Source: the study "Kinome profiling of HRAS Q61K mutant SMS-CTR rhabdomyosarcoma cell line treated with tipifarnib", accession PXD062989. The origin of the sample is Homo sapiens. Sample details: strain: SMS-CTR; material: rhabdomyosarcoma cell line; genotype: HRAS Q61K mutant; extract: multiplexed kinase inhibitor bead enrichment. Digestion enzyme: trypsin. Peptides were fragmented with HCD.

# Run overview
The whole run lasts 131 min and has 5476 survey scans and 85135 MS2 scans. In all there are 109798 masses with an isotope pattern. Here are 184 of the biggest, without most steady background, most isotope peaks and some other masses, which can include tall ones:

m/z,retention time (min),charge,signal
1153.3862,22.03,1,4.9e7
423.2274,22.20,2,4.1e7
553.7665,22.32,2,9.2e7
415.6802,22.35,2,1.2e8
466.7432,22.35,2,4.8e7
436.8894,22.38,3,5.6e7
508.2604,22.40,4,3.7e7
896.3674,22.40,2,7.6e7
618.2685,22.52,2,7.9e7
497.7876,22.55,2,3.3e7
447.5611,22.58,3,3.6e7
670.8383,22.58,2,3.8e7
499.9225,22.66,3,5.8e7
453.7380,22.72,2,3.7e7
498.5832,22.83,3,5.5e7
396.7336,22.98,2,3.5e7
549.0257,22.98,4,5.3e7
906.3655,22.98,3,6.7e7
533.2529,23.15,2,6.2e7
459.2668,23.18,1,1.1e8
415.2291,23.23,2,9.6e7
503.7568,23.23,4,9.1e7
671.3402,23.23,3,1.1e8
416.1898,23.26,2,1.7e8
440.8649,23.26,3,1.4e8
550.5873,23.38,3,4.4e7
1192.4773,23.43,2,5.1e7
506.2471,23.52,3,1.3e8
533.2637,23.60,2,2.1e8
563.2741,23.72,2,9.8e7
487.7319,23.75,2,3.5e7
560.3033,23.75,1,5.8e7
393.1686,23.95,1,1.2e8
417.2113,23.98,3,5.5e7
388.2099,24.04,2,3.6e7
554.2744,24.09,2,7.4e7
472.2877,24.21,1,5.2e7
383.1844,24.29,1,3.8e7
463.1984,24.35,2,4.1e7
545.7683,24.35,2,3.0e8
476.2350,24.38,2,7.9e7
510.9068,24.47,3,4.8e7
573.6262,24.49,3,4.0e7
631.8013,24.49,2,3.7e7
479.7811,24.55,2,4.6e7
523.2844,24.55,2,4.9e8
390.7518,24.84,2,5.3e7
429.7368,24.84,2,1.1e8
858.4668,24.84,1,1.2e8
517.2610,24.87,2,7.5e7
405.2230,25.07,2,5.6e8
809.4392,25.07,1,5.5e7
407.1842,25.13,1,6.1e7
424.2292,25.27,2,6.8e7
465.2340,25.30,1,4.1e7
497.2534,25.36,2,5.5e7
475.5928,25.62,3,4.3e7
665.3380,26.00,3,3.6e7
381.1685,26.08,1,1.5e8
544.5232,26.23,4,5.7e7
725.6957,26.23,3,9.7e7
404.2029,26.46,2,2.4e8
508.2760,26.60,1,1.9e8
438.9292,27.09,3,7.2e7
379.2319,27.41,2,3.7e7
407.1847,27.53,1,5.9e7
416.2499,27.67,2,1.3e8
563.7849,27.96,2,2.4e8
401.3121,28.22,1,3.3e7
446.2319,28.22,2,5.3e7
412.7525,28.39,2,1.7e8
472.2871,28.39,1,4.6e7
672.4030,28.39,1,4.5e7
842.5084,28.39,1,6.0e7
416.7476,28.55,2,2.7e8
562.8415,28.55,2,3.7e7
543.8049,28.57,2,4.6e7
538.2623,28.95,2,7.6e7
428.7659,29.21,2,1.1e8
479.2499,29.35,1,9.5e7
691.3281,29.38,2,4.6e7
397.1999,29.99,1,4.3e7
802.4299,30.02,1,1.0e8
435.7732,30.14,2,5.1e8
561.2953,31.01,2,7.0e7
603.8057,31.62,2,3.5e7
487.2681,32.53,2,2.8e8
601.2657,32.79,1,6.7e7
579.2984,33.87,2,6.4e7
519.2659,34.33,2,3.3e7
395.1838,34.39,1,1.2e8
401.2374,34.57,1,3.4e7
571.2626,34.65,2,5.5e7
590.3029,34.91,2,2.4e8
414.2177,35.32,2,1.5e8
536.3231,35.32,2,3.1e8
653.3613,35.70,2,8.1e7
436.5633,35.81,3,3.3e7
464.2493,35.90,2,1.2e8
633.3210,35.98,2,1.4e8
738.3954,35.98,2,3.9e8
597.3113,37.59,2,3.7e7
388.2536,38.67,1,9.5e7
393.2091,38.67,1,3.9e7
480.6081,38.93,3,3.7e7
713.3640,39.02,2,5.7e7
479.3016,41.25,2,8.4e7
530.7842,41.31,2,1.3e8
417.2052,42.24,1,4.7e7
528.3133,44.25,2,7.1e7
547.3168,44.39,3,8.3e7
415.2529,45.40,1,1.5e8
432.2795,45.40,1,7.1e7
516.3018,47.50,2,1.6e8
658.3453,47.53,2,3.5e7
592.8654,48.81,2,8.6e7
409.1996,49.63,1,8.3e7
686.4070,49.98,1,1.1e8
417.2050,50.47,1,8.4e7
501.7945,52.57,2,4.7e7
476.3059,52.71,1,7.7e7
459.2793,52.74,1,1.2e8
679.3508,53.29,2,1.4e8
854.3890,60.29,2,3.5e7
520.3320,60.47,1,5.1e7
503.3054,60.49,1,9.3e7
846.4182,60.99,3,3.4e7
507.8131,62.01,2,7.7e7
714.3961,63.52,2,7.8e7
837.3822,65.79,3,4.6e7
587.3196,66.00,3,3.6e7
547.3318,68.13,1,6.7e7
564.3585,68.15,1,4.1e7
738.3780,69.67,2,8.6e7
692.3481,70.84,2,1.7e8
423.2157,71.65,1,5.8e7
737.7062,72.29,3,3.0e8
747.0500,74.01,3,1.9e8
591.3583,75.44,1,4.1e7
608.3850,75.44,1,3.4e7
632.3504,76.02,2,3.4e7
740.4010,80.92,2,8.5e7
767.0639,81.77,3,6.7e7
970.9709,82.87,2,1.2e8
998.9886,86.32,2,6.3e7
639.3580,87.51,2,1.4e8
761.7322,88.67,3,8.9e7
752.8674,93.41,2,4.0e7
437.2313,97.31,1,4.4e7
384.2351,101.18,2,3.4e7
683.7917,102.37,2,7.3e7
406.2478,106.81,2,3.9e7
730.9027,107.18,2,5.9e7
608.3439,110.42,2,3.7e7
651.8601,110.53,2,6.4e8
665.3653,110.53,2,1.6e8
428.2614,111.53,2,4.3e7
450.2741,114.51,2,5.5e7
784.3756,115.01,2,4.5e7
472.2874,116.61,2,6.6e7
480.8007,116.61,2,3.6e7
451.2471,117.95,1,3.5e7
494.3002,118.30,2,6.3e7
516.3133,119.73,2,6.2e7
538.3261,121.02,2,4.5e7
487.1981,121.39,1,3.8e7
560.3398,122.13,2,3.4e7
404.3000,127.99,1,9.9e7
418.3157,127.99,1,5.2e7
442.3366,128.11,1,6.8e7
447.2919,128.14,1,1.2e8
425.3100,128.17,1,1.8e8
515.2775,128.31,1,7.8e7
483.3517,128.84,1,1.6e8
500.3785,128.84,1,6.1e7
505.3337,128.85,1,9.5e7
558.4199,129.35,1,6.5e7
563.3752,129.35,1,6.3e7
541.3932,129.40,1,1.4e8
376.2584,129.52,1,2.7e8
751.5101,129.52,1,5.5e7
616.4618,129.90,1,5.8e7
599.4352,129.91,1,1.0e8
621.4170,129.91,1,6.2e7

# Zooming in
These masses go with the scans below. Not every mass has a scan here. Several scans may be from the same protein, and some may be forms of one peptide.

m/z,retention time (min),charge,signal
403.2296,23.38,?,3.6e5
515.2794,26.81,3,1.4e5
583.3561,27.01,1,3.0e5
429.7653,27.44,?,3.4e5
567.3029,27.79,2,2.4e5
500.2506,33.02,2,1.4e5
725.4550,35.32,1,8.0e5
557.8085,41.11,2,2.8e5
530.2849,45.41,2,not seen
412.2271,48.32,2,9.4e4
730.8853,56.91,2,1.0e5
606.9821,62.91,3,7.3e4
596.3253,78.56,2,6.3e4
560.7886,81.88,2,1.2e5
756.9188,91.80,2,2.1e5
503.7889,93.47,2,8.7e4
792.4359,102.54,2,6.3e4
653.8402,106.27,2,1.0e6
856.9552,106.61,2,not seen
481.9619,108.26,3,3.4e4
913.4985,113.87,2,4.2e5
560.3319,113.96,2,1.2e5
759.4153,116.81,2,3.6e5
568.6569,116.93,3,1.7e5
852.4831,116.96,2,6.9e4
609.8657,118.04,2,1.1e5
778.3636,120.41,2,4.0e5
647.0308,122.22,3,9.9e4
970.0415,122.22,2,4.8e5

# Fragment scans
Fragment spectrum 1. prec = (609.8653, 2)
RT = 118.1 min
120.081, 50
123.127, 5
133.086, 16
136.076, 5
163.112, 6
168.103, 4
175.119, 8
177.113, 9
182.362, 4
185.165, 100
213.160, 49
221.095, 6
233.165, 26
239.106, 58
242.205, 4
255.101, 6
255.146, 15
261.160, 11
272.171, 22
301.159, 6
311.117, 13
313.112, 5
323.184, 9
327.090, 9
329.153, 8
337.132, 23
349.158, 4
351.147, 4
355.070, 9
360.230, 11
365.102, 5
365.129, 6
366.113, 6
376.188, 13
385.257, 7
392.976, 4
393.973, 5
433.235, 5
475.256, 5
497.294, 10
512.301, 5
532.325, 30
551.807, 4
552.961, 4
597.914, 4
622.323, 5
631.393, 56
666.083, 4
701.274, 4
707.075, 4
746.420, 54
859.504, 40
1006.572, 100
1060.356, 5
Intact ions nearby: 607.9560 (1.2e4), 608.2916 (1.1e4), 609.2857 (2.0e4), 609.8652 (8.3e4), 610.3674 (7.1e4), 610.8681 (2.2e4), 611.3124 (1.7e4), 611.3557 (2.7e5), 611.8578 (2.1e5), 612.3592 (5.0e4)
Explained peaks: 175.12: y(1) | 272.17: y(2) | 385.26: y(3) | 532.33: y(4) | 631.39: y(5) | 746.42: y(6) | 859.50: y(7) | 1006.57: y(8) | 213.16: b(2) | 360.23: b(3) | 255.15: y(2)-NH3 | 185.17: a(2) | 233.17: internal IF-CO | 261.16: internal IF | 376.19: internal FLD | 475.26: internal FLDV | 120.08: Imm-F
Peptide: VIFLDVFLPR
Confidence: 99%
Next best: none
Source protein: DNA-dependent protein kinase catalytic subunit (PRKDC, P78527)

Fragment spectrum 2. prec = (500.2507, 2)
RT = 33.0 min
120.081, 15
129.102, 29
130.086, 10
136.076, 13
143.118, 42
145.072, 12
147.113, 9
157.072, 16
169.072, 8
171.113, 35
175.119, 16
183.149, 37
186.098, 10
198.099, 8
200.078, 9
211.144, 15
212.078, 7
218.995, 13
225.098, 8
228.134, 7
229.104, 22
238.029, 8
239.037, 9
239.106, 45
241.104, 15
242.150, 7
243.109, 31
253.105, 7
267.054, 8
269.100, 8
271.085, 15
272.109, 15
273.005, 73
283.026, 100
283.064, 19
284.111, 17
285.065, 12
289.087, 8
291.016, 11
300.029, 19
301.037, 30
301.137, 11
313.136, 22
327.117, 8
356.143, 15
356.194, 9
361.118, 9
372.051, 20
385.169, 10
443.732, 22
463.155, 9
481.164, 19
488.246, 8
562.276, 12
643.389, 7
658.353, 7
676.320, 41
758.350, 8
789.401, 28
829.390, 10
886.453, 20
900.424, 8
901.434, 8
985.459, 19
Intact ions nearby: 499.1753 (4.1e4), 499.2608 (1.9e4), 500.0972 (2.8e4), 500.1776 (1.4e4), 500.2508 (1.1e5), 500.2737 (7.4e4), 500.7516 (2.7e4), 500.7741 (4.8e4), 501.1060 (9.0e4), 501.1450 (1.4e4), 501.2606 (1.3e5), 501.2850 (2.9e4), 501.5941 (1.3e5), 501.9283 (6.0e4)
Explained peaks: 243.11: y(2) | 356.19: y(3) | 758.35: y(6) | 829.39: y(7) | 900.42: y(8) | 171.11: b(2) | 242.15: b(3) | 225.10: y(2)-H2O | 143.12: a(2) | 901.43: y(8) 13C
Peptide: VAAC[Carbamidomethyl]ELLHS
Confidence: 80%
Next best: anything else [20%]
Source protein: DNA-dependent protein kinase catalytic subunit (PRKDC, P78527), if the peptide is right

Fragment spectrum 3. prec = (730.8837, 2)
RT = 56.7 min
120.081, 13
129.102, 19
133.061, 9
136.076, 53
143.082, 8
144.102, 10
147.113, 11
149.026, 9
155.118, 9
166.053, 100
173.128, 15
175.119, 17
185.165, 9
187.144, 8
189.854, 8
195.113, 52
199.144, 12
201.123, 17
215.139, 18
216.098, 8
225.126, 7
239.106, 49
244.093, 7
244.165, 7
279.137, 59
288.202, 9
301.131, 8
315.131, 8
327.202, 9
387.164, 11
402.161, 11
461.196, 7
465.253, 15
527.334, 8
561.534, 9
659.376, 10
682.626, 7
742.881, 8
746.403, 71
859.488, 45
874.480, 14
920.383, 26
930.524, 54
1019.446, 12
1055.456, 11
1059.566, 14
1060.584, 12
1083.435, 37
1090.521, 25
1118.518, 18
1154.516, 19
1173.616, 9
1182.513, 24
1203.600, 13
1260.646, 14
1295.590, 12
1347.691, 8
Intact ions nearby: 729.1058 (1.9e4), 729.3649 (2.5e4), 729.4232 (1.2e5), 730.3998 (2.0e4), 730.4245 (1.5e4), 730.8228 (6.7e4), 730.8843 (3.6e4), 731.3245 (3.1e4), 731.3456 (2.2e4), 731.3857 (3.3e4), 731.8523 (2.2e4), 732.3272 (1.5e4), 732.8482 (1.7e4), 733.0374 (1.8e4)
Explained peaks: 175.12: y(1) | 288.20: y(2) | 659.38: y(5) | 746.40: y(6) | 859.49: y(7) | 930.52: y(8) | 1059.57: y(9) | 1173.62: y(10) | 1260.65: y(11) | 1347.69: y(12) | 201.12: b(2) | 173.13: a(2) | 315.13: internal NEA | 402.16: internal SNEA
Peptide: LSSNEAISLEEIR
Confidence: 99%
Next best: none
Source protein: DNA-dependent protein kinase catalytic subunit (PRKDC, P78527)

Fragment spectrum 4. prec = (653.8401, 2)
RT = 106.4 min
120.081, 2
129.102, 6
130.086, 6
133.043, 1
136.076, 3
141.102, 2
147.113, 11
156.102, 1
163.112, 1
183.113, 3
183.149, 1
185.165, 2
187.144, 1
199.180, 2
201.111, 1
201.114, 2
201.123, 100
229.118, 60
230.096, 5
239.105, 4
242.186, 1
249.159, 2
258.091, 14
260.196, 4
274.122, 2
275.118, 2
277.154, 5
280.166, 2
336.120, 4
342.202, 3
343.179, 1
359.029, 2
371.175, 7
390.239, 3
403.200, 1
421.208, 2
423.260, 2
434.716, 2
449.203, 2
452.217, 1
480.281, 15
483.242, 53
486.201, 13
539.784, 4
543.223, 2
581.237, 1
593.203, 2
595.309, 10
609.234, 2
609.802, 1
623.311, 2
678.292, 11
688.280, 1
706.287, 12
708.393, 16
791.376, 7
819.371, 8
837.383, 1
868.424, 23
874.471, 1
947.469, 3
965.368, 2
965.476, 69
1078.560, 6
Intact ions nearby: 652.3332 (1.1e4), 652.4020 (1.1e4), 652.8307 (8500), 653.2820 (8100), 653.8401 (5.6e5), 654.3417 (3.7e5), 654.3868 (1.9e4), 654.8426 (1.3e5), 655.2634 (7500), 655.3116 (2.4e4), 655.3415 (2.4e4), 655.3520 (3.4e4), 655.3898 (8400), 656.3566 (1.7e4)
Explained peaks: 147.11: y(1) | 260.20: y(2) | 423.26: y(3) | 480.28: y(4) | 595.31: y(5) | 708.39: y(6) | 868.42: y(7) | 434.72: y(7) 2+ | 965.48: y(8) | 483.24: y(8) 2+ | 1078.56: y(9) | 539.78: y(9) 2+ | 229.12: b(2) | 342.20: b(3) | 129.10: y(1)-H2O | 130.09: y(1)-NH3 | 242.19: y(2)-H2O | 947.47: y(8)-H2O | 201.12: a(2) | 230.10: internal PC[Carbamidomethyl]-CO | 249.16: internal YL-CO | 258.09: internal PC[Carbamidomethyl] | 274.12: internal C[Carbamidomethyl]L | 277.15: internal YL | 336.12: internal DGY | 371.18: internal LPC[Carbamidomethyl] | 449.20: internal LDGY | 486.20: internal PC[Carbamidomethyl]LD | 543.22: internal PC[Carbamidomethyl]LDG | 706.29: internal PC[Carbamidomethyl]LDGY | 133.04: Imm-C(cam) | 136.08: Imm-Y
Peptide: DILPC[Carbamidomethyl]LDGYLK
Confidence: 99%
Next best: none
Source protein: DNA-dependent protein kinase catalytic subunit (PRKDC, P78527)

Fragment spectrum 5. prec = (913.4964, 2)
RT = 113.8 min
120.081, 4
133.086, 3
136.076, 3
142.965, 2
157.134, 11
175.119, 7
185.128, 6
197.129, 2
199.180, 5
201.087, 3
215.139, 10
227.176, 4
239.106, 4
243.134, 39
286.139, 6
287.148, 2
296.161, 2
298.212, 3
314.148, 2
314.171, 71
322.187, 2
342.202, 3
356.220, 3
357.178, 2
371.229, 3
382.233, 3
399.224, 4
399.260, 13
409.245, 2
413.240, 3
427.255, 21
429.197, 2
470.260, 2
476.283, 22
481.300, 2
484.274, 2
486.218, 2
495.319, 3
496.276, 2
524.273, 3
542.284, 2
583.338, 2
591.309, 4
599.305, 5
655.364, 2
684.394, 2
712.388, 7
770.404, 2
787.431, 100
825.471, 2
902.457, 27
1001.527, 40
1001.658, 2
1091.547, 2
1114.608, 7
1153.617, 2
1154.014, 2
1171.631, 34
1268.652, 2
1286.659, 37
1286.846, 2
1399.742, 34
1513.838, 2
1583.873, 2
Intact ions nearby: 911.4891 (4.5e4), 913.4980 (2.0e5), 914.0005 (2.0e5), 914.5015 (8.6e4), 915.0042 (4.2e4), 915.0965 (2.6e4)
Explained peaks: 175.12: y(1) | 476.28: y(4) | 591.31: y(5) | 787.43: y(7) | 902.46: y(8) | 1001.53: y(9) | 1114.61: y(10) | 1171.63: y(11) | 1286.66: y(12) | 1399.74: y(13) | 1583.87: y(15) | 243.13: b(2) | 314.17: b(3) | 427.26: b(4) | 655.36: b(6) | 712.39: b(7) | 825.47: b(8) | 770.40: y(7)-NH3 | 1153.62: y(11)-H2O | 1268.65: y(12)-H2O | 296.16: b(3)-H2O | 409.25: b(4)-H2O | 215.14: a(2) | 399.26: a(4) | 684.39: a(7) | 157.13: internal AI-CO | 185.13: internal AI | 197.13: internal PV | 199.18: internal IL-CO | 201.09: internal EA | 227.18: internal IL | 286.14: internal LDG | 298.21: internal AIL | 342.20: internal ILD | 399.22: internal ILDG | 413.24: internal AILD
Peptide: LEAILDGIVDPVDSTLR
Confidence: 99%
Next best: none
Source protein: DNA-dependent protein kinase catalytic subunit (PRKDC, P78527)

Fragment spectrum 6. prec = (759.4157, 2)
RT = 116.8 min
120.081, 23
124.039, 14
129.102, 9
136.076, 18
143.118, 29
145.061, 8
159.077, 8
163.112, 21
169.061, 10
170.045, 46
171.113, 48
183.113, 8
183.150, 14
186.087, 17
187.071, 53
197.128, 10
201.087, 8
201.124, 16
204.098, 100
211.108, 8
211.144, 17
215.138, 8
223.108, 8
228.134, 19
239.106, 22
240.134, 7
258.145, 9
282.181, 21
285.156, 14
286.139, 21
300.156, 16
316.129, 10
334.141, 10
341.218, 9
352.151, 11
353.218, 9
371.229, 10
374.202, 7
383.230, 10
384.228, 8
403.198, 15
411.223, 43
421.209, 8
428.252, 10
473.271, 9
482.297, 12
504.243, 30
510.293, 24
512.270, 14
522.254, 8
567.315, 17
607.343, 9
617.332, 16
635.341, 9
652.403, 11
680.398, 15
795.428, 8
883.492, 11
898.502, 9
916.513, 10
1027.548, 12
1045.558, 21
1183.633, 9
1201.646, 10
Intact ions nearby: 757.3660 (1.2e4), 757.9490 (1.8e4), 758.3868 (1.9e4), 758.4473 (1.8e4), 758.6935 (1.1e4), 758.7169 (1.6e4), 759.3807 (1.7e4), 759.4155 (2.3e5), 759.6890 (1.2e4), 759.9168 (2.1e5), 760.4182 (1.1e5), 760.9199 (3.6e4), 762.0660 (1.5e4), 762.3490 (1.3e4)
Explained peaks: 204.10: y(2) | 374.20: y(4) | 473.27: y(5) | 883.49: y(9) | 171.11: b(2) | 371.23: b(4) | 635.34: b(6) | 916.51: b(9) | 1045.56: b(10) | 1201.65: b(12) | 186.09: y(2)-H2O | 187.07: y(2)-NH3 | 300.16: y(3)-NH3 | 353.22: b(4)-H2O | 617.33: b(6)-H2O | 898.50: b(9)-H2O | 1027.55: b(10)-H2O | 1183.63: b(12)-H2O | 143.12: a(2) | 607.34: a(6) | 240.13: internal GLS-H2O | 258.15: internal GLS | 282.18: internal PLA | 285.16: internal GLN | 286.14: internal EVG | 334.14: internal SYT-H2O | 352.15: internal SYT | 383.23: internal TPLA | 411.22: internal PLAE | 421.21: internal GLSY | 510.29: internal PLAEV | 567.32: internal PLAEVG | 136.08: Imm-Y
Peptide: LGLSYTPLAEVGLNA
Confidence: 99%
Next best: none
Source protein: DNA-dependent protein kinase catalytic subunit (PRKDC, P78527)

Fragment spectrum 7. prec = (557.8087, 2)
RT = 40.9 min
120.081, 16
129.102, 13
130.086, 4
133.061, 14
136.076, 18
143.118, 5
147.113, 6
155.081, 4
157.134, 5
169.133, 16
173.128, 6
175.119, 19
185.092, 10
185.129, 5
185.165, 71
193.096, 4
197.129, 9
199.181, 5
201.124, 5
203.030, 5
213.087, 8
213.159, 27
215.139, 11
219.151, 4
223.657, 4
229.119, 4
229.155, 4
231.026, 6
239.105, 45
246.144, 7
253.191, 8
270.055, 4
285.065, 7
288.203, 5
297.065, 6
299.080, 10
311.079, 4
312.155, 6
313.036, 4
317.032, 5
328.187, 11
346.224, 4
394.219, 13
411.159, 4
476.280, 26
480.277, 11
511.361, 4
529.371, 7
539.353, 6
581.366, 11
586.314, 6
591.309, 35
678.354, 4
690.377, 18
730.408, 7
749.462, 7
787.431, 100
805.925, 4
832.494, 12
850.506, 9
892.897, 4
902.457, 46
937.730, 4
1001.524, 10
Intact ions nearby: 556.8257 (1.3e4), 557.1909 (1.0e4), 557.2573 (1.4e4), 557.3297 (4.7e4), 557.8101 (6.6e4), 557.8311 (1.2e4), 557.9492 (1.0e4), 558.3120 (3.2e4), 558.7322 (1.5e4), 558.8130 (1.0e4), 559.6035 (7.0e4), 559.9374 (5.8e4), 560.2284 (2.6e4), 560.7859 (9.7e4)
Relative to scan 5, this peptide measures about 711.38 Da lighter. Recurring here: scan 5's y(1), y(4), y(5), y(7), y(8) and y(9).
Explained peaks: 175.12: y(1) | 288.20: y(2) | 476.28: y(4) | 591.31: y(5) | 690.38: y(6) | 787.43: y(7) | 394.22: y(7) 2+ | 902.46: y(8) | 1001.52: y(9) | 213.16: b(2) | 328.19: b(3) | 185.17: a(2) | 169.13: internal PV-CO | 185.09: internal DP-CO | 197.13: internal PV | 213.09: internal DP | 215.14: internal TL | 312.16: internal VDP
Peptide: IVDPVDSTLR
Confidence: 99%
Next best: none
Source protein: DNA-dependent protein kinase catalytic subunit (PRKDC, P78527)

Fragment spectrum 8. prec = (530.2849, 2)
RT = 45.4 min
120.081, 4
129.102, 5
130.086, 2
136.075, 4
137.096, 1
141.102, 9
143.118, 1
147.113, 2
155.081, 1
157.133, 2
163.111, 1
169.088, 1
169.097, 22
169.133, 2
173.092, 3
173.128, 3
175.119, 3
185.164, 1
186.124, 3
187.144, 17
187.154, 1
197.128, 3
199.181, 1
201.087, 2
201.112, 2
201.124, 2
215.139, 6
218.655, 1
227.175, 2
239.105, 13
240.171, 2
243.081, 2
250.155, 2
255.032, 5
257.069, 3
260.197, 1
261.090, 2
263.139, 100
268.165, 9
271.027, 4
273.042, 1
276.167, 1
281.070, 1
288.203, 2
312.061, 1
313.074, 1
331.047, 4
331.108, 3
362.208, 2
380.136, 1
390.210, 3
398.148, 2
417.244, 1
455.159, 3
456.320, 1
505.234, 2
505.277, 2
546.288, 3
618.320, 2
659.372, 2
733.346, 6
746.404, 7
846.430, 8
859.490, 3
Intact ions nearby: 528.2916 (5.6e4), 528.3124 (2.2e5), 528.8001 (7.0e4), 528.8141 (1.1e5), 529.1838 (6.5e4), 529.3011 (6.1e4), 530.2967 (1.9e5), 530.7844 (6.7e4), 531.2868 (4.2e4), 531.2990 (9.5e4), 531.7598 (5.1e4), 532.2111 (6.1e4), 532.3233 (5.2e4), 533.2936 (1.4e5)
Against scan 3, the neutral mass is about 401.20 Da lighter. Recurring here: scan 3's y(1), y(2), y(5), y(6) and y(7).
Explained peaks: 175.12: y(1) | 288.20: y(2) | 417.24: y(3) | 546.29: y(4) | 659.37: y(5) | 746.40: y(6) | 859.49: y(7) | 201.09: b(2) | 173.09: a(2)
Peptide: EAISLEEIR
Confidence: 90%
Next best: none
Source protein: DNA-dependent protein kinase catalytic subunit (PRKDC, P78527)

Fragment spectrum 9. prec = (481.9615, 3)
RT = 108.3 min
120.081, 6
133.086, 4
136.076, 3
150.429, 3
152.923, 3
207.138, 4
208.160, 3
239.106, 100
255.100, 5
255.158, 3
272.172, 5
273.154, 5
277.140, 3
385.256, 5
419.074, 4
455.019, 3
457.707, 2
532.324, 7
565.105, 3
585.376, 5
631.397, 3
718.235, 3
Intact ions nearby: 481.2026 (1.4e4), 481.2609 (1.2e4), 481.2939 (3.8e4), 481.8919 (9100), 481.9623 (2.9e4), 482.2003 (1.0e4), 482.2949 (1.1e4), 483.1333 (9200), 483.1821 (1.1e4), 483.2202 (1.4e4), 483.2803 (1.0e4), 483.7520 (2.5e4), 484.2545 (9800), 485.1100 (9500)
Against scan 1, this peptide measures about 225.15 Da heavier. Shared peaks include that scan's y(2), y(3), y(4) and y(5). Moved by the same mass: that scan's b(3) to 585.38 (b(5) here).
Explained peaks: 272.17: y(2) | 385.26: y(3) | 532.32: y(4) | 631.40: y(5) | 585.38: b(5) | 120.08: Imm-F
Peptide: KPVIFLDVFLPR
Confidence: 90%
Next best: none
Source protein: DNA-dependent protein kinase catalytic subunit (PRKDC, P78527)

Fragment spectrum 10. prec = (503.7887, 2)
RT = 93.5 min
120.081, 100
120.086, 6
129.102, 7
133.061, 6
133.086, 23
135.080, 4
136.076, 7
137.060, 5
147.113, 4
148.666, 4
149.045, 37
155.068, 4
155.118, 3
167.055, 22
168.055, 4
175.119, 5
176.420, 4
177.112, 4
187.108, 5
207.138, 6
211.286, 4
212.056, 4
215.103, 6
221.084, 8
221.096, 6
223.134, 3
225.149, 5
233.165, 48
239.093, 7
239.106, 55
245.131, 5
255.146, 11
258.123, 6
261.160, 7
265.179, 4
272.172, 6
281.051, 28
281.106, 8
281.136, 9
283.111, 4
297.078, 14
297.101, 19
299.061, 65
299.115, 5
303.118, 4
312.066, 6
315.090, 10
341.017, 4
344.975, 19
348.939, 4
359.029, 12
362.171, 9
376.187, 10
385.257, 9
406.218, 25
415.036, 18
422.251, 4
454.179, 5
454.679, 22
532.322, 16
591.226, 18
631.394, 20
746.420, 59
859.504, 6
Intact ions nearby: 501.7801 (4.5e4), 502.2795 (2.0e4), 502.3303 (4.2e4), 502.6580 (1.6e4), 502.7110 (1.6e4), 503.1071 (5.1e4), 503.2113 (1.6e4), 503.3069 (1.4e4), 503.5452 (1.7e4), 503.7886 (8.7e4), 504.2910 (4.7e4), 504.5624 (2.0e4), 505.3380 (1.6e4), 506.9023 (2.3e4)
Compared with scan 1, this peptide measures about 212.15 Da lighter. Recurring here: scan 1's y(1), y(2), y(3), y(4), y(5), y(6) and y(7).
Explained peaks: 175.12: y(1) | 272.17: y(2) | 385.26: y(3) | 532.32: y(4) | 631.39: y(5) | 746.42: y(6) | 859.50: y(7) | 261.16: b(2) | 376.19: b(3) | 255.15: y(2)-NH3 | 233.17: a(2) | 362.17: internal DVF | 120.08: Imm-F
Peptide: FLDVFLPR
Confidence: 99%
Next best: none
Source protein: DNA-dependent protein kinase catalytic subunit (PRKDC, P78527)

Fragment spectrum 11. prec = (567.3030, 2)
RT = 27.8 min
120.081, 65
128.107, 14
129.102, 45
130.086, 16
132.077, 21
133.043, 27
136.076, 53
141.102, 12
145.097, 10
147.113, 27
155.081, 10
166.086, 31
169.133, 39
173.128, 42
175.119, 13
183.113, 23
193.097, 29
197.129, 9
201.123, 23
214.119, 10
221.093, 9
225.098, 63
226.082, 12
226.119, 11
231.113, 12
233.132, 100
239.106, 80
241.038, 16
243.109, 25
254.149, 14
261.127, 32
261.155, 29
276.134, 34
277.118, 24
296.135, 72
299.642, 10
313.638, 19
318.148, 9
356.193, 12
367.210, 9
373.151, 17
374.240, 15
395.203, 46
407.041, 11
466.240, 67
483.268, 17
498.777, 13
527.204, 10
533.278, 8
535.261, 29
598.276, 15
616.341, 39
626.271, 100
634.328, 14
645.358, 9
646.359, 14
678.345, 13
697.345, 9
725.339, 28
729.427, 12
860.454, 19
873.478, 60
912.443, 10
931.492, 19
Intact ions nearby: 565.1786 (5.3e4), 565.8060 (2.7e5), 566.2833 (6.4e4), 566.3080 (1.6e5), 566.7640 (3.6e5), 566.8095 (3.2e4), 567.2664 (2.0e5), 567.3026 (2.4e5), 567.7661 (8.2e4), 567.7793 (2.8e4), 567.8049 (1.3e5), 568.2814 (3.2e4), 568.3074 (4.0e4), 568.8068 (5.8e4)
Explained peaks: 147.11: y(1) | 261.16: y(2) | 374.24: y(3) | 616.34: y(6) | 729.43: y(7) | 873.48: y(9) | 261.13: b(2) | 318.15: b(3) | 129.10: y(1)-H2O | 130.09: y(1)-NH3 | 197.13: b(2)-CH4SO | 254.15: b(3)-CH4SO | 233.13: a(2)
Peptide: M[Oxidation]LGSLGGQINK
Confidence: 99%
Next best: none
Source protein: DNA-dependent protein kinase catalytic subunit (PRKDC, P78527)

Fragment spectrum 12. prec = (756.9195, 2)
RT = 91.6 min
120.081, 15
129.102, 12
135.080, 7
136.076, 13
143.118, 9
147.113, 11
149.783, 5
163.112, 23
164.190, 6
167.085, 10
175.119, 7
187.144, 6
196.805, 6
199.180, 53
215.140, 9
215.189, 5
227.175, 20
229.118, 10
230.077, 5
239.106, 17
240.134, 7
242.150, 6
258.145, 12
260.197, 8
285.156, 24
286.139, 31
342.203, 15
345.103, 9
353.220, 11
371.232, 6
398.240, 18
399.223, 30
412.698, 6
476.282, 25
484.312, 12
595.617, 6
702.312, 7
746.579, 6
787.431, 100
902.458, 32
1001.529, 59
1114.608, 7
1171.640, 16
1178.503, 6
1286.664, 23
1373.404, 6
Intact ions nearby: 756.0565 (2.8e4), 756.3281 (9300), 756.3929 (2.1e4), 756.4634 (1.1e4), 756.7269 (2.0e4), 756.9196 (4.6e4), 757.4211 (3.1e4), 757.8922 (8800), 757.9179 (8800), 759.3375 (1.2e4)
Relative to scan 5, this peptide measures about 313.15 Da lighter. Shared peaks include scan 5's y(1), y(4), y(7), y(8), y(9), y(10), y(11) and y(12). Moved by the same mass: that scan's b(6) to 342.20 (b(3) here).
Explained peaks: 175.12: y(1) | 476.28: y(4) | 787.43: y(7) | 902.46: y(8) | 1001.53: y(9) | 1114.61: y(10) | 1171.64: y(11) | 1286.66: y(12) | 227.18: b(2) | 342.20: b(3) | 399.22: b(4) | 199.18: a(2) | 371.23: a(4) | 187.14: internal TL-CO | 215.14: internal TL | 229.12: internal LD | 286.14: internal LDG
Peptide: ILDGIVDPVDSTLR
Confidence: 99%
Next best: none
Source protein: DNA-dependent protein kinase catalytic subunit (PRKDC, P78527)

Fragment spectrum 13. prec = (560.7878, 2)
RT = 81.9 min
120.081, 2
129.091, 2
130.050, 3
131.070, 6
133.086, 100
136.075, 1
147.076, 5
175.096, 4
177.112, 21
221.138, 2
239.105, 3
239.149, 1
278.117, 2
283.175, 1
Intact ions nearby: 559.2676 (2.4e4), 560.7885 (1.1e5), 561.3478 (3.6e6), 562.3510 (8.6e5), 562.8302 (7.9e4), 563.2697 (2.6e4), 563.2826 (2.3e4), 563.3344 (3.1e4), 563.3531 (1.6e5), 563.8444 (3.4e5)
Explained peaks: 147.08: y(1) | 278.12: y(2) | 130.05: y(1)-NH3 | 136.08: Imm-Y
Peptide: QLYEPLVMQ
Confidence: 60%
Next best: anything else [40%]
Source protein: DNA-dependent protein kinase catalytic subunit (PRKDC, P78527), if the peptide is right

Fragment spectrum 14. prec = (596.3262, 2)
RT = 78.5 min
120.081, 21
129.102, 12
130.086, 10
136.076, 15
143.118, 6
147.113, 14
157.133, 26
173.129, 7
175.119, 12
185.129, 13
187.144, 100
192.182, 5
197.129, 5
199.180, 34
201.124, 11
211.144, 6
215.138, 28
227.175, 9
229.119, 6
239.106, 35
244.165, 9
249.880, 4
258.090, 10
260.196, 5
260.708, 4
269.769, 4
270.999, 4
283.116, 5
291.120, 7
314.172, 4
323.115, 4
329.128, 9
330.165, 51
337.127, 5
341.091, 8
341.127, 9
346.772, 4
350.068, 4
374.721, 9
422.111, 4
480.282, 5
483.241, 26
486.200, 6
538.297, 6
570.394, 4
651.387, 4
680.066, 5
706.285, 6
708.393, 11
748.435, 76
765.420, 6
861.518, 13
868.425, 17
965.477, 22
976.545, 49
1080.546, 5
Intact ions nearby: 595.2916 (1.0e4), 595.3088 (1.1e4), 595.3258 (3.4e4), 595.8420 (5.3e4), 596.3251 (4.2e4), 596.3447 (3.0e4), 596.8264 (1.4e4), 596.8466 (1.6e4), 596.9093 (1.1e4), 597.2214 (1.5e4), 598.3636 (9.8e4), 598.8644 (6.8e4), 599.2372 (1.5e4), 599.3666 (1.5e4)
Relative to scan 4, the neutral mass is about 115.03 Da lighter. Shared peaks include scan 4's y(1), y(2), y(4), y(6), y(7), y(8) and y(8) 2+. Shifted by that mass: scan 4's b(3) to 227.18 (b(2) here).
Explained peaks: 147.11: y(1) | 260.20: y(2) | 480.28: y(4) | 708.39: y(6) | 868.43: y(7) | 965.48: y(8) | 483.24: y(8) 2+ | 227.18: b(2) | 129.10: y(1)-H2O | 130.09: y(1)-NH3 | 199.18: a(2) | 486.20: internal PC[Carbamidomethyl]LD | 706.29: internal PC[Carbamidomethyl]LDGY | 136.08: Imm-Y
Peptide: ILPC[Carbamidomethyl]LDGYLK
Confidence: 99%
Next best: none
Source protein: DNA-dependent protein kinase catalytic subunit (PRKDC, P78527)

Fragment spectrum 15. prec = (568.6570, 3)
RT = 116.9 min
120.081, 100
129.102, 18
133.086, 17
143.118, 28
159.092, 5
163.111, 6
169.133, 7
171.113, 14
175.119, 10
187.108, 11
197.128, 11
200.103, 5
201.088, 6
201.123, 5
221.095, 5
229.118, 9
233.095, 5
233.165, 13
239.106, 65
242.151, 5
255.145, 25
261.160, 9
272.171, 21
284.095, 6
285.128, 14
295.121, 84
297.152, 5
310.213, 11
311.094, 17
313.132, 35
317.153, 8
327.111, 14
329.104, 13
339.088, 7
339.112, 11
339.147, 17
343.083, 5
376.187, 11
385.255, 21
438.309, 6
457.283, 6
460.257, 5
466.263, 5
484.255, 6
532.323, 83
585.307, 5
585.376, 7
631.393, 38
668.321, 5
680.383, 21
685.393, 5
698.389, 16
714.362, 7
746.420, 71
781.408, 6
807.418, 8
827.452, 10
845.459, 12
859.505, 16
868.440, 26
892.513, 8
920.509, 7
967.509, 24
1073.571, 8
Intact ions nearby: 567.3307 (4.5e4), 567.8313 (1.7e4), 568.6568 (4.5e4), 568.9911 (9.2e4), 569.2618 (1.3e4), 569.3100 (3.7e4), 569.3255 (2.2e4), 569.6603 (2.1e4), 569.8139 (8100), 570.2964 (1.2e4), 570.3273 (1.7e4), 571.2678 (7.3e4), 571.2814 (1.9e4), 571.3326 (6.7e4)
Relative to scan 9, the neutral mass is about 260.09 Da heavier. Shared peaks include scan 9's y(2), y(3), y(4) and y(5). Shifted by that mass: scan 9's b(5) to 845.46 (b(7) here).
Explained peaks: 175.12: y(1) | 272.17: y(2) | 385.26: y(3) | 532.32: y(4) | 631.39: y(5) | 746.42: y(6) | 859.51: y(7) | 585.31: b(5) | 698.39: b(6) | 845.46: b(7) | 1073.57: b(9) | 255.15: y(2)-NH3 | 680.38: b(6)-H2O | 827.45: b(7)-H2O | 233.10: a(2) | 169.13: internal PV-CO | 197.13: internal PV | 201.12: internal LD-CO | 229.12: internal LD | 233.17: internal IF-CO | 261.16: internal IF | 310.21: internal PVI | 376.19: internal FLD | 438.31: internal KPVI | 457.28: internal PVIF | 685.39: internal PVIFLD | 120.08: Imm-F
Peptide: EMKPVIFLDVFLPR
Confidence: 99%
Next best: none
Source protein: DNA-dependent protein kinase catalytic subunit (PRKDC, P78527)

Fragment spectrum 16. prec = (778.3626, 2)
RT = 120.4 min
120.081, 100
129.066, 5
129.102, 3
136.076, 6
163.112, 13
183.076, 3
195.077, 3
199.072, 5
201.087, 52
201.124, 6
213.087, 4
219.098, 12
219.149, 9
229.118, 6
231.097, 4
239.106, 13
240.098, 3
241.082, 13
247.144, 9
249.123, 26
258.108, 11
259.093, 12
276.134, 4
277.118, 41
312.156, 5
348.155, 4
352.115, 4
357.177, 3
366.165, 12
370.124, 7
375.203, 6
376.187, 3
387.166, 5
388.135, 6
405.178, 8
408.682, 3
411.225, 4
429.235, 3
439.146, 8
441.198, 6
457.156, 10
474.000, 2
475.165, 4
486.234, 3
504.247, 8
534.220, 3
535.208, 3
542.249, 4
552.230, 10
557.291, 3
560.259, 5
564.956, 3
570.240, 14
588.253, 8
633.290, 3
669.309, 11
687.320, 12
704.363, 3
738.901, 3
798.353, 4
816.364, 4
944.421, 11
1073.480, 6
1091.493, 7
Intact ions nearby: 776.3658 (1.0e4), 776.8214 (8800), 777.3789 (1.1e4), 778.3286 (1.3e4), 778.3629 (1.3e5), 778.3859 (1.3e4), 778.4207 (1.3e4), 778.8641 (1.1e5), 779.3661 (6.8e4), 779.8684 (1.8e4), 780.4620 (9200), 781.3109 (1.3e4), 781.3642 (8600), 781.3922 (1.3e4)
Explained peaks: 219.10: y(2) | 366.17: y(3) | 259.09: b(2) | 388.14: b(3) | 475.17: b(4) | 588.25: b(5) | 687.32: b(6) | 816.36: b(7) | 944.42: b(8) | 1091.49: b(9) | 201.09: y(2)-H2O | 348.16: y(3)-H2O | 241.08: b(2)-H2O | 370.12: b(3)-H2O | 457.16: b(4)-H2O | 570.24: b(5)-H2O | 669.31: b(6)-H2O | 798.35: b(7)-H2O | 1073.48: b(9)-H2O | 231.10: a(2) | 560.26: a(5) | 201.12: internal SL | 219.15: internal FV-CO | 229.12: internal VE | 240.10: internal EQ-H2O | 247.14: internal FV | 249.12: internal FE-CO | 258.11: internal EQ | 276.13: internal QF | 277.12: internal FE | 357.18: internal VEQ | 375.20: internal QFV | 376.19: internal VFE | 387.17: internal EQF-H2O | 405.18: internal EQF | 429.24: internal ESLV | 504.25: internal VEQF | 120.08: Imm-F
Peptide: EEESLVEQFVFEA
Confidence: 99%
Next best: none
Source protein: DNA-dependent protein kinase catalytic subunit (PRKDC, P78527)

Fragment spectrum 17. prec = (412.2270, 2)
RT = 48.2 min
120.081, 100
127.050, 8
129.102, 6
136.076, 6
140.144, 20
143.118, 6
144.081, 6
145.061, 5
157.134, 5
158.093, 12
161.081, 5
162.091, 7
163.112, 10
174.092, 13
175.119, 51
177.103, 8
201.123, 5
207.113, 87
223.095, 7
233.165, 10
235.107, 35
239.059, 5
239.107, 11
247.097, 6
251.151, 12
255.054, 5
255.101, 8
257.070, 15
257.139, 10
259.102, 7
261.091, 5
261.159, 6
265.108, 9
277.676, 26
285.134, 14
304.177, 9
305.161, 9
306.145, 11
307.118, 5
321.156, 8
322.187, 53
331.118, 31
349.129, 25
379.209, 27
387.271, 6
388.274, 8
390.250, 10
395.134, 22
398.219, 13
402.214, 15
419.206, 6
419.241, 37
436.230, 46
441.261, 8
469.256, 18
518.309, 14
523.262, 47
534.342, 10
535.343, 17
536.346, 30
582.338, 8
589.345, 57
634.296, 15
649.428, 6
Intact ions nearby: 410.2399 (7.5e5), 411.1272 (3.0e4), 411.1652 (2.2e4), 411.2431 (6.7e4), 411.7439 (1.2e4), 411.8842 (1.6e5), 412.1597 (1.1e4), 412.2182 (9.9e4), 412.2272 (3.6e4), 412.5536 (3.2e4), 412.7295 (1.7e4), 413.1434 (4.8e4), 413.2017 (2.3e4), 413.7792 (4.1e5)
Explained peaks: 175.12: y(1) | 322.19: y(2) | 419.24: y(3) | 518.31: y(4) | 589.35: y(5) | 235.11: b(2) | 306.15: b(3) | 158.09: y(1)-NH3 | 304.18: y(2)-H2O | 305.16: y(2)-NH3 | 402.21: y(3)-NH3 | 207.11: a(2) | 120.08: Imm-F
Peptide: SFAVPFR
Confidence: 98%
Next best: none
Source protein: DNA-dependent protein kinase catalytic subunit (PRKDC, P78527)

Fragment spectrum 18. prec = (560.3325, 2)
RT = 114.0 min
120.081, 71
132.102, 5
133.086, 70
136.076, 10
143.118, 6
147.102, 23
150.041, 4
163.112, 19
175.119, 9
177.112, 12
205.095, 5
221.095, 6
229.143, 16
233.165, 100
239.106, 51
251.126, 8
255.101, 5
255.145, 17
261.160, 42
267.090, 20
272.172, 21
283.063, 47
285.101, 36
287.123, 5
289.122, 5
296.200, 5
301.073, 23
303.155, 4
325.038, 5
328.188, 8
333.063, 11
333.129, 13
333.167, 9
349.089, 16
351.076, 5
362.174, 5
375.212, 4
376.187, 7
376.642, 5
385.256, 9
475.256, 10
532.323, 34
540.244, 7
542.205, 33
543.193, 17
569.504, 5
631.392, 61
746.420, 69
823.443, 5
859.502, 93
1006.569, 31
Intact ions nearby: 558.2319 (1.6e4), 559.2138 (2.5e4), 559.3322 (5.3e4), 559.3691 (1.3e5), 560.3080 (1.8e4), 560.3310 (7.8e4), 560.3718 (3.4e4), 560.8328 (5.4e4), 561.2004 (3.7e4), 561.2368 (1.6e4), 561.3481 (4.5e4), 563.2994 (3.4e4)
Relative to scan 1, the neutral mass is about 99.07 Da lighter. Shared peaks include scan 1's y(1), y(2), y(3), y(4), y(5), y(6), y(7) and y(8). Moved by the same mass: scan 1's b(3) to 261.16 (b(2) here).
Explained peaks: 175.12: y(1) | 272.17: y(2) | 385.26: y(3) | 532.32: y(4) | 631.39: y(5) | 746.42: y(6) | 859.50: y(7) | 1006.57: y(8) | 261.16: b(2) | 255.15: y(2)-NH3 | 233.17: a(2) | 328.19: internal LDV | 362.17: internal DVF | 376.19: internal FLD | 475.26: internal FLDV | 120.08: Imm-F
Peptide: IFLDVFLPR
Confidence: 99%
Next best: none
Source protein: DNA-dependent protein kinase catalytic subunit (PRKDC, P78527)

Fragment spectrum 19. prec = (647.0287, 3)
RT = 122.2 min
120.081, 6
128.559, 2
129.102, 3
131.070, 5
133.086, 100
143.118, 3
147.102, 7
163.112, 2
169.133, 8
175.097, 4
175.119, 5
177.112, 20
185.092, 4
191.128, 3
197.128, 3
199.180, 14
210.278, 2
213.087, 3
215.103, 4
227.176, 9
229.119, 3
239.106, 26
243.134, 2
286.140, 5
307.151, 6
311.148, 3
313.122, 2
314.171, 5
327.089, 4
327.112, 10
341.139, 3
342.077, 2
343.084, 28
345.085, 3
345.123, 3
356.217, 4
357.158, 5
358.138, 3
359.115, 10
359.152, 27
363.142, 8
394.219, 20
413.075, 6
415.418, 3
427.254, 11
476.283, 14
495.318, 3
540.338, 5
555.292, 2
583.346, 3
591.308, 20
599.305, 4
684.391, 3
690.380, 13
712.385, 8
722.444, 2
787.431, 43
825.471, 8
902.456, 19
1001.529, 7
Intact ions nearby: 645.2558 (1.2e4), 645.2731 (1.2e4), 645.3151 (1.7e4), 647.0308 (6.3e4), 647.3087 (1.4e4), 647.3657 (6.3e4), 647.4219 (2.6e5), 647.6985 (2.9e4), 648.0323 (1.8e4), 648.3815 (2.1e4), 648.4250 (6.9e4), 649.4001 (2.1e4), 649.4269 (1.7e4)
Compared with scan 5, the neutral mass is about 113.09 Da heavier. The peaks in common include scan 5's y(1), y(4), y(5), y(7), y(8) and y(9). Shifted by that mass: scan 5's b(2) to 356.22 (b(3) here), b(3) to 427.25 (b(4) here), b(4) to 540.34 (b(5) here), b(7) to 825.47 (b(8) here).
Explained peaks: 175.12: y(1) | 476.28: y(4) | 591.31: y(5) | 690.38: y(6) | 787.43: y(7) | 394.22: y(7) 2+ | 902.46: y(8) | 1001.53: y(9) | 227.18: b(2) | 356.22: b(3) | 427.25: b(4) | 540.34: b(5) | 825.47: b(8) | 199.18: a(2) | 286.14: internal LDG | 314.17: internal LEA
Peptide: LLEAILDGIVDPVDSTLR
Confidence: 99%
Next best: none
Source protein: DNA-dependent protein kinase catalytic subunit (PRKDC, P78527)

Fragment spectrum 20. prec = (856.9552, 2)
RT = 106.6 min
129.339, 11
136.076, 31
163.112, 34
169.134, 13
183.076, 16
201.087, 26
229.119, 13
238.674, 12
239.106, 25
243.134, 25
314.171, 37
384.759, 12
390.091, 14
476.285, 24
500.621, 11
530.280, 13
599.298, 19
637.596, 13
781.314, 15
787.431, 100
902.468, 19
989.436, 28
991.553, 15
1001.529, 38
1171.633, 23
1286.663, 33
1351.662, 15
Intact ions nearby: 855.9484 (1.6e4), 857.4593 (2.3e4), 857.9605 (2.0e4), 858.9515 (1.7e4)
Relative to scan 5, this peptide measures about 113.08 Da lighter. Recurring here: that scan's y(4), y(7), y(8), y(9), y(11) and y(12). Shifted by that mass: that scan's b(3) to 201.09 (b(2) here), b(4) to 314.17 (b(3) here), b(7) to 599.30 (b(6) here).
Explained peaks: 476.29: y(4) | 787.43: y(7) | 902.47: y(8) | 1001.53: y(9) | 1171.63: y(11) | 1286.66: y(12) | 201.09: b(2) | 314.17: b(3) | 599.30: b(6) | 183.08: b(2)-H2O | 229.12: internal LD
Peptide: EAILDGIVDPVDSTLR
Confidence: 99%
Next best: none
Source protein: DNA-dependent protein kinase catalytic subunit (PRKDC, P78527)

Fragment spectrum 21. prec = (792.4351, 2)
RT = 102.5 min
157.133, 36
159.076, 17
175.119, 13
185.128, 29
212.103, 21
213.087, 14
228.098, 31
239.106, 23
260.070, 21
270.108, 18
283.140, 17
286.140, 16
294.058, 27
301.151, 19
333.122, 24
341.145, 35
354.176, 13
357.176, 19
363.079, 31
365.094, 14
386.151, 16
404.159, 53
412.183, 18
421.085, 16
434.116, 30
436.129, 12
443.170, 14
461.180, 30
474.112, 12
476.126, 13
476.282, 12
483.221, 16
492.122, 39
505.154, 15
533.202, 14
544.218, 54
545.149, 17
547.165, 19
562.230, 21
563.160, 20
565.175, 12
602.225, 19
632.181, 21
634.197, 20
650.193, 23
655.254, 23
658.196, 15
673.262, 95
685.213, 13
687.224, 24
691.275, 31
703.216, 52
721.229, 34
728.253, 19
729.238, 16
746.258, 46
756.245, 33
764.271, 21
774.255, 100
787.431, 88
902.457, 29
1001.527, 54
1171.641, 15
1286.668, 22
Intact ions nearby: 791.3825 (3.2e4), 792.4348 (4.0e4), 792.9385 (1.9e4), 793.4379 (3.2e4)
Relative to scan 12, the neutral mass is about 71.03 Da heavier. The peaks in common include scan 12's y(1), y(4), y(7), y(8), y(9), y(11) and y(12).
Explained peaks: 175.12: y(1) | 476.28: y(4) | 787.43: y(7) | 902.46: y(8) | 1001.53: y(9) | 1171.64: y(11) | 1286.67: y(12) | 185.13: b(2) | 157.13: a(2)
Peptide: AILDGIVDPVDSTLR
Confidence: 99%
Next best: none
Source protein: DNA-dependent protein kinase catalytic subunit (PRKDC, P78527)

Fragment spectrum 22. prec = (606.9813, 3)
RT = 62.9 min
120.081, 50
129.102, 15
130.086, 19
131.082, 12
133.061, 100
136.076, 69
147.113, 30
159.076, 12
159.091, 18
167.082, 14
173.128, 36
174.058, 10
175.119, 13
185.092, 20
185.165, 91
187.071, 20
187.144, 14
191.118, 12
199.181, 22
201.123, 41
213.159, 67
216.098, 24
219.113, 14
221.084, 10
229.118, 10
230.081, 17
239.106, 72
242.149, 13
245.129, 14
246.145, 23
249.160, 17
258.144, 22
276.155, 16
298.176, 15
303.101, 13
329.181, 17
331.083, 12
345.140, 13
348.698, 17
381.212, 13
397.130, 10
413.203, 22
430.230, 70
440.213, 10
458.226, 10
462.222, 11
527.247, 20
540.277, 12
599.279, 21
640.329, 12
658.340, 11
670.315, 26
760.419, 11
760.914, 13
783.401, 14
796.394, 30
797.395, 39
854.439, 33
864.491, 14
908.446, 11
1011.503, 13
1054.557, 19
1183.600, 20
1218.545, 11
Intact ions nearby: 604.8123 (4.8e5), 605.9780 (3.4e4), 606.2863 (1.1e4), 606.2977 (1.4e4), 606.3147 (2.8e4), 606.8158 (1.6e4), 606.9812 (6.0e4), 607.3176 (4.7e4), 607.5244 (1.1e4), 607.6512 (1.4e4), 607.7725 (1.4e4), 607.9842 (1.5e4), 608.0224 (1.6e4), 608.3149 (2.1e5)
Explained peaks: 147.11: y(1) | 276.16: y(2) | 462.22: y(4) | 599.28: y(5) | 670.32: y(6) | 783.40: y(7) | 854.44: y(8) | 1054.56: y(10) | 1183.60: y(11) | 213.16: b(2) | 129.10: y(1)-H2O | 130.09: y(1)-NH3 | 258.14: y(2)-H2O | 185.17: a(2) | 136.08: Imm-Y
Peptide: LVIYM[Oxidation]ESLALAHADEK
Confidence: 99%
Next best: none
Source protein: DNA-dependent protein kinase catalytic subunit (PRKDC, P78527)

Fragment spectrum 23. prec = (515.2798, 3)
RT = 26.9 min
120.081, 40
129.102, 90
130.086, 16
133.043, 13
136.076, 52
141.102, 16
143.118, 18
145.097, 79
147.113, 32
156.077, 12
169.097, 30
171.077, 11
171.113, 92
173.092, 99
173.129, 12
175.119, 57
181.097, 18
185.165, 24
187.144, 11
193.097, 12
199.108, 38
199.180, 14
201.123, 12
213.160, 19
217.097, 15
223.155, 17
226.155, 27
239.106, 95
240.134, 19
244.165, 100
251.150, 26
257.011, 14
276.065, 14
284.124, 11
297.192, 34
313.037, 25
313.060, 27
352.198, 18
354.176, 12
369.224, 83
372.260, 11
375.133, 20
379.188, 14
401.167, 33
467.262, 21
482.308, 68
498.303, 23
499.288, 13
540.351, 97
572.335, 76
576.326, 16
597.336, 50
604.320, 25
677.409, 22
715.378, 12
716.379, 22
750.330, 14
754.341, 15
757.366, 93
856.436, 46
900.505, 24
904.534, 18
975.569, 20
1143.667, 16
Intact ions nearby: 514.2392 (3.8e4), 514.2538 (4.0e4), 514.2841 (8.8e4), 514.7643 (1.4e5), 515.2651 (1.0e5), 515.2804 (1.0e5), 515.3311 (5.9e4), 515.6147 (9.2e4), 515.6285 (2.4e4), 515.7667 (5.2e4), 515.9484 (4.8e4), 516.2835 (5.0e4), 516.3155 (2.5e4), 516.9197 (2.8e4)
Explained peaks: 147.11: y(1) | 244.17: y(2) | 372.26: y(3) | 540.35: y(5) | 677.41: y(6) | 904.53: y(8) | 975.57: y(9) | 1143.67: y(11) | 572.34: y(11) 2+ | 199.11: b(2) | 401.17: b(4) | 754.34: b(8) | 129.10: y(1)-H2O | 130.09: y(1)-NH3 | 226.16: y(2)-H2O | 715.38: y(14)-NH3 2+ | 181.10: b(2)-H2O | 171.11: a(2) | 240.13: internal PAA | 284.12: internal DPA | 297.19: internal PAK | 354.18: internal PAAN | 467.26: internal PAANL | 604.32: internal PAANLH
Peptide: PTSDPAANLHPAKPK
Confidence: 99%
Next best: none
Source protein: DNA-dependent protein kinase catalytic subunit (PRKDC, P78527)

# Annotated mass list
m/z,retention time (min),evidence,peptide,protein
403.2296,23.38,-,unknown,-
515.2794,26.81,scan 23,PTSDPAANLHPAKPK,PRKDC
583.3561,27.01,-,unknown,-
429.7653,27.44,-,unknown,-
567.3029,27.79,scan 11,M[Oxidation]LGSLGGQINK,PRKDC
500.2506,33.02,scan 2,VAAC[Carbamidomethyl]ELLHS (uncertain),"PRKDC, if the peptide is right"
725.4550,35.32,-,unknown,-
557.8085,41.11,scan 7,IVDPVDSTLR,PRKDC
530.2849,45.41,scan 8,EAISLEEIR,PRKDC
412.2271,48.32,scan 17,SFAVPFR,PRKDC
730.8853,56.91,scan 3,LSSNEAISLEEIR,PRKDC
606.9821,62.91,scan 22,LVIYM[Oxidation]ESLALAHADEK,PRKDC
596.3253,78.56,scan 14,ILPC[Carbamidomethyl]LDGYLK,PRKDC
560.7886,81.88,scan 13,QLYEPLVMQ (uncertain),"PRKDC, if the peptide is right"
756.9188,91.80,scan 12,ILDGIVDPVDSTLR,PRKDC
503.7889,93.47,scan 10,FLDVFLPR,PRKDC
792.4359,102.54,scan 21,AILDGIVDPVDSTLR,PRKDC
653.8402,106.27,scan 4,DILPC[Carbamidomethyl]LDGYLK,PRKDC
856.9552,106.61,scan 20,EAILDGIVDPVDSTLR,PRKDC
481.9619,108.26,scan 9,KPVIFLDVFLPR,PRKDC
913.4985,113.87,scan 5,LEAILDGIVDPVDSTLR,PRKDC
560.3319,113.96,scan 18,IFLDVFLPR,PRKDC
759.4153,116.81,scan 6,LGLSYTPLAEVGLNA,PRKDC
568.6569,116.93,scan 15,EMKPVIFLDVFLPR,PRKDC
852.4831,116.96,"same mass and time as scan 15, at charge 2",EMKPVIFLDVFLPR,PRKDC
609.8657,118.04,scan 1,VIFLDVFLPR,PRKDC
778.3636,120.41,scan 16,EEESLVEQFVFEA,PRKDC
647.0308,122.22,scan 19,LLEAILDGIVDPVDSTLR,PRKDC
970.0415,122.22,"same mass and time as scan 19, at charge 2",LLEAILDGIVDPVDSTLR,PRKDC

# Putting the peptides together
- Scans 1, 3, 4, 5, 6, 7, 8, 9, 10, 11, 12, 14, 15, 16, 17, 18, 19, 20, 21, 22 and 23: 21 peptides of DNA-dependent protein kinase catalytic subunit (PRKDC, P78527). These scans cover residues 604-618, 758-772, 791-801, 840-852, 858-868, 893-913, 1009-1026 and 1091-1119 of its 4128 residues. Scans 2 and 13 may belong here too.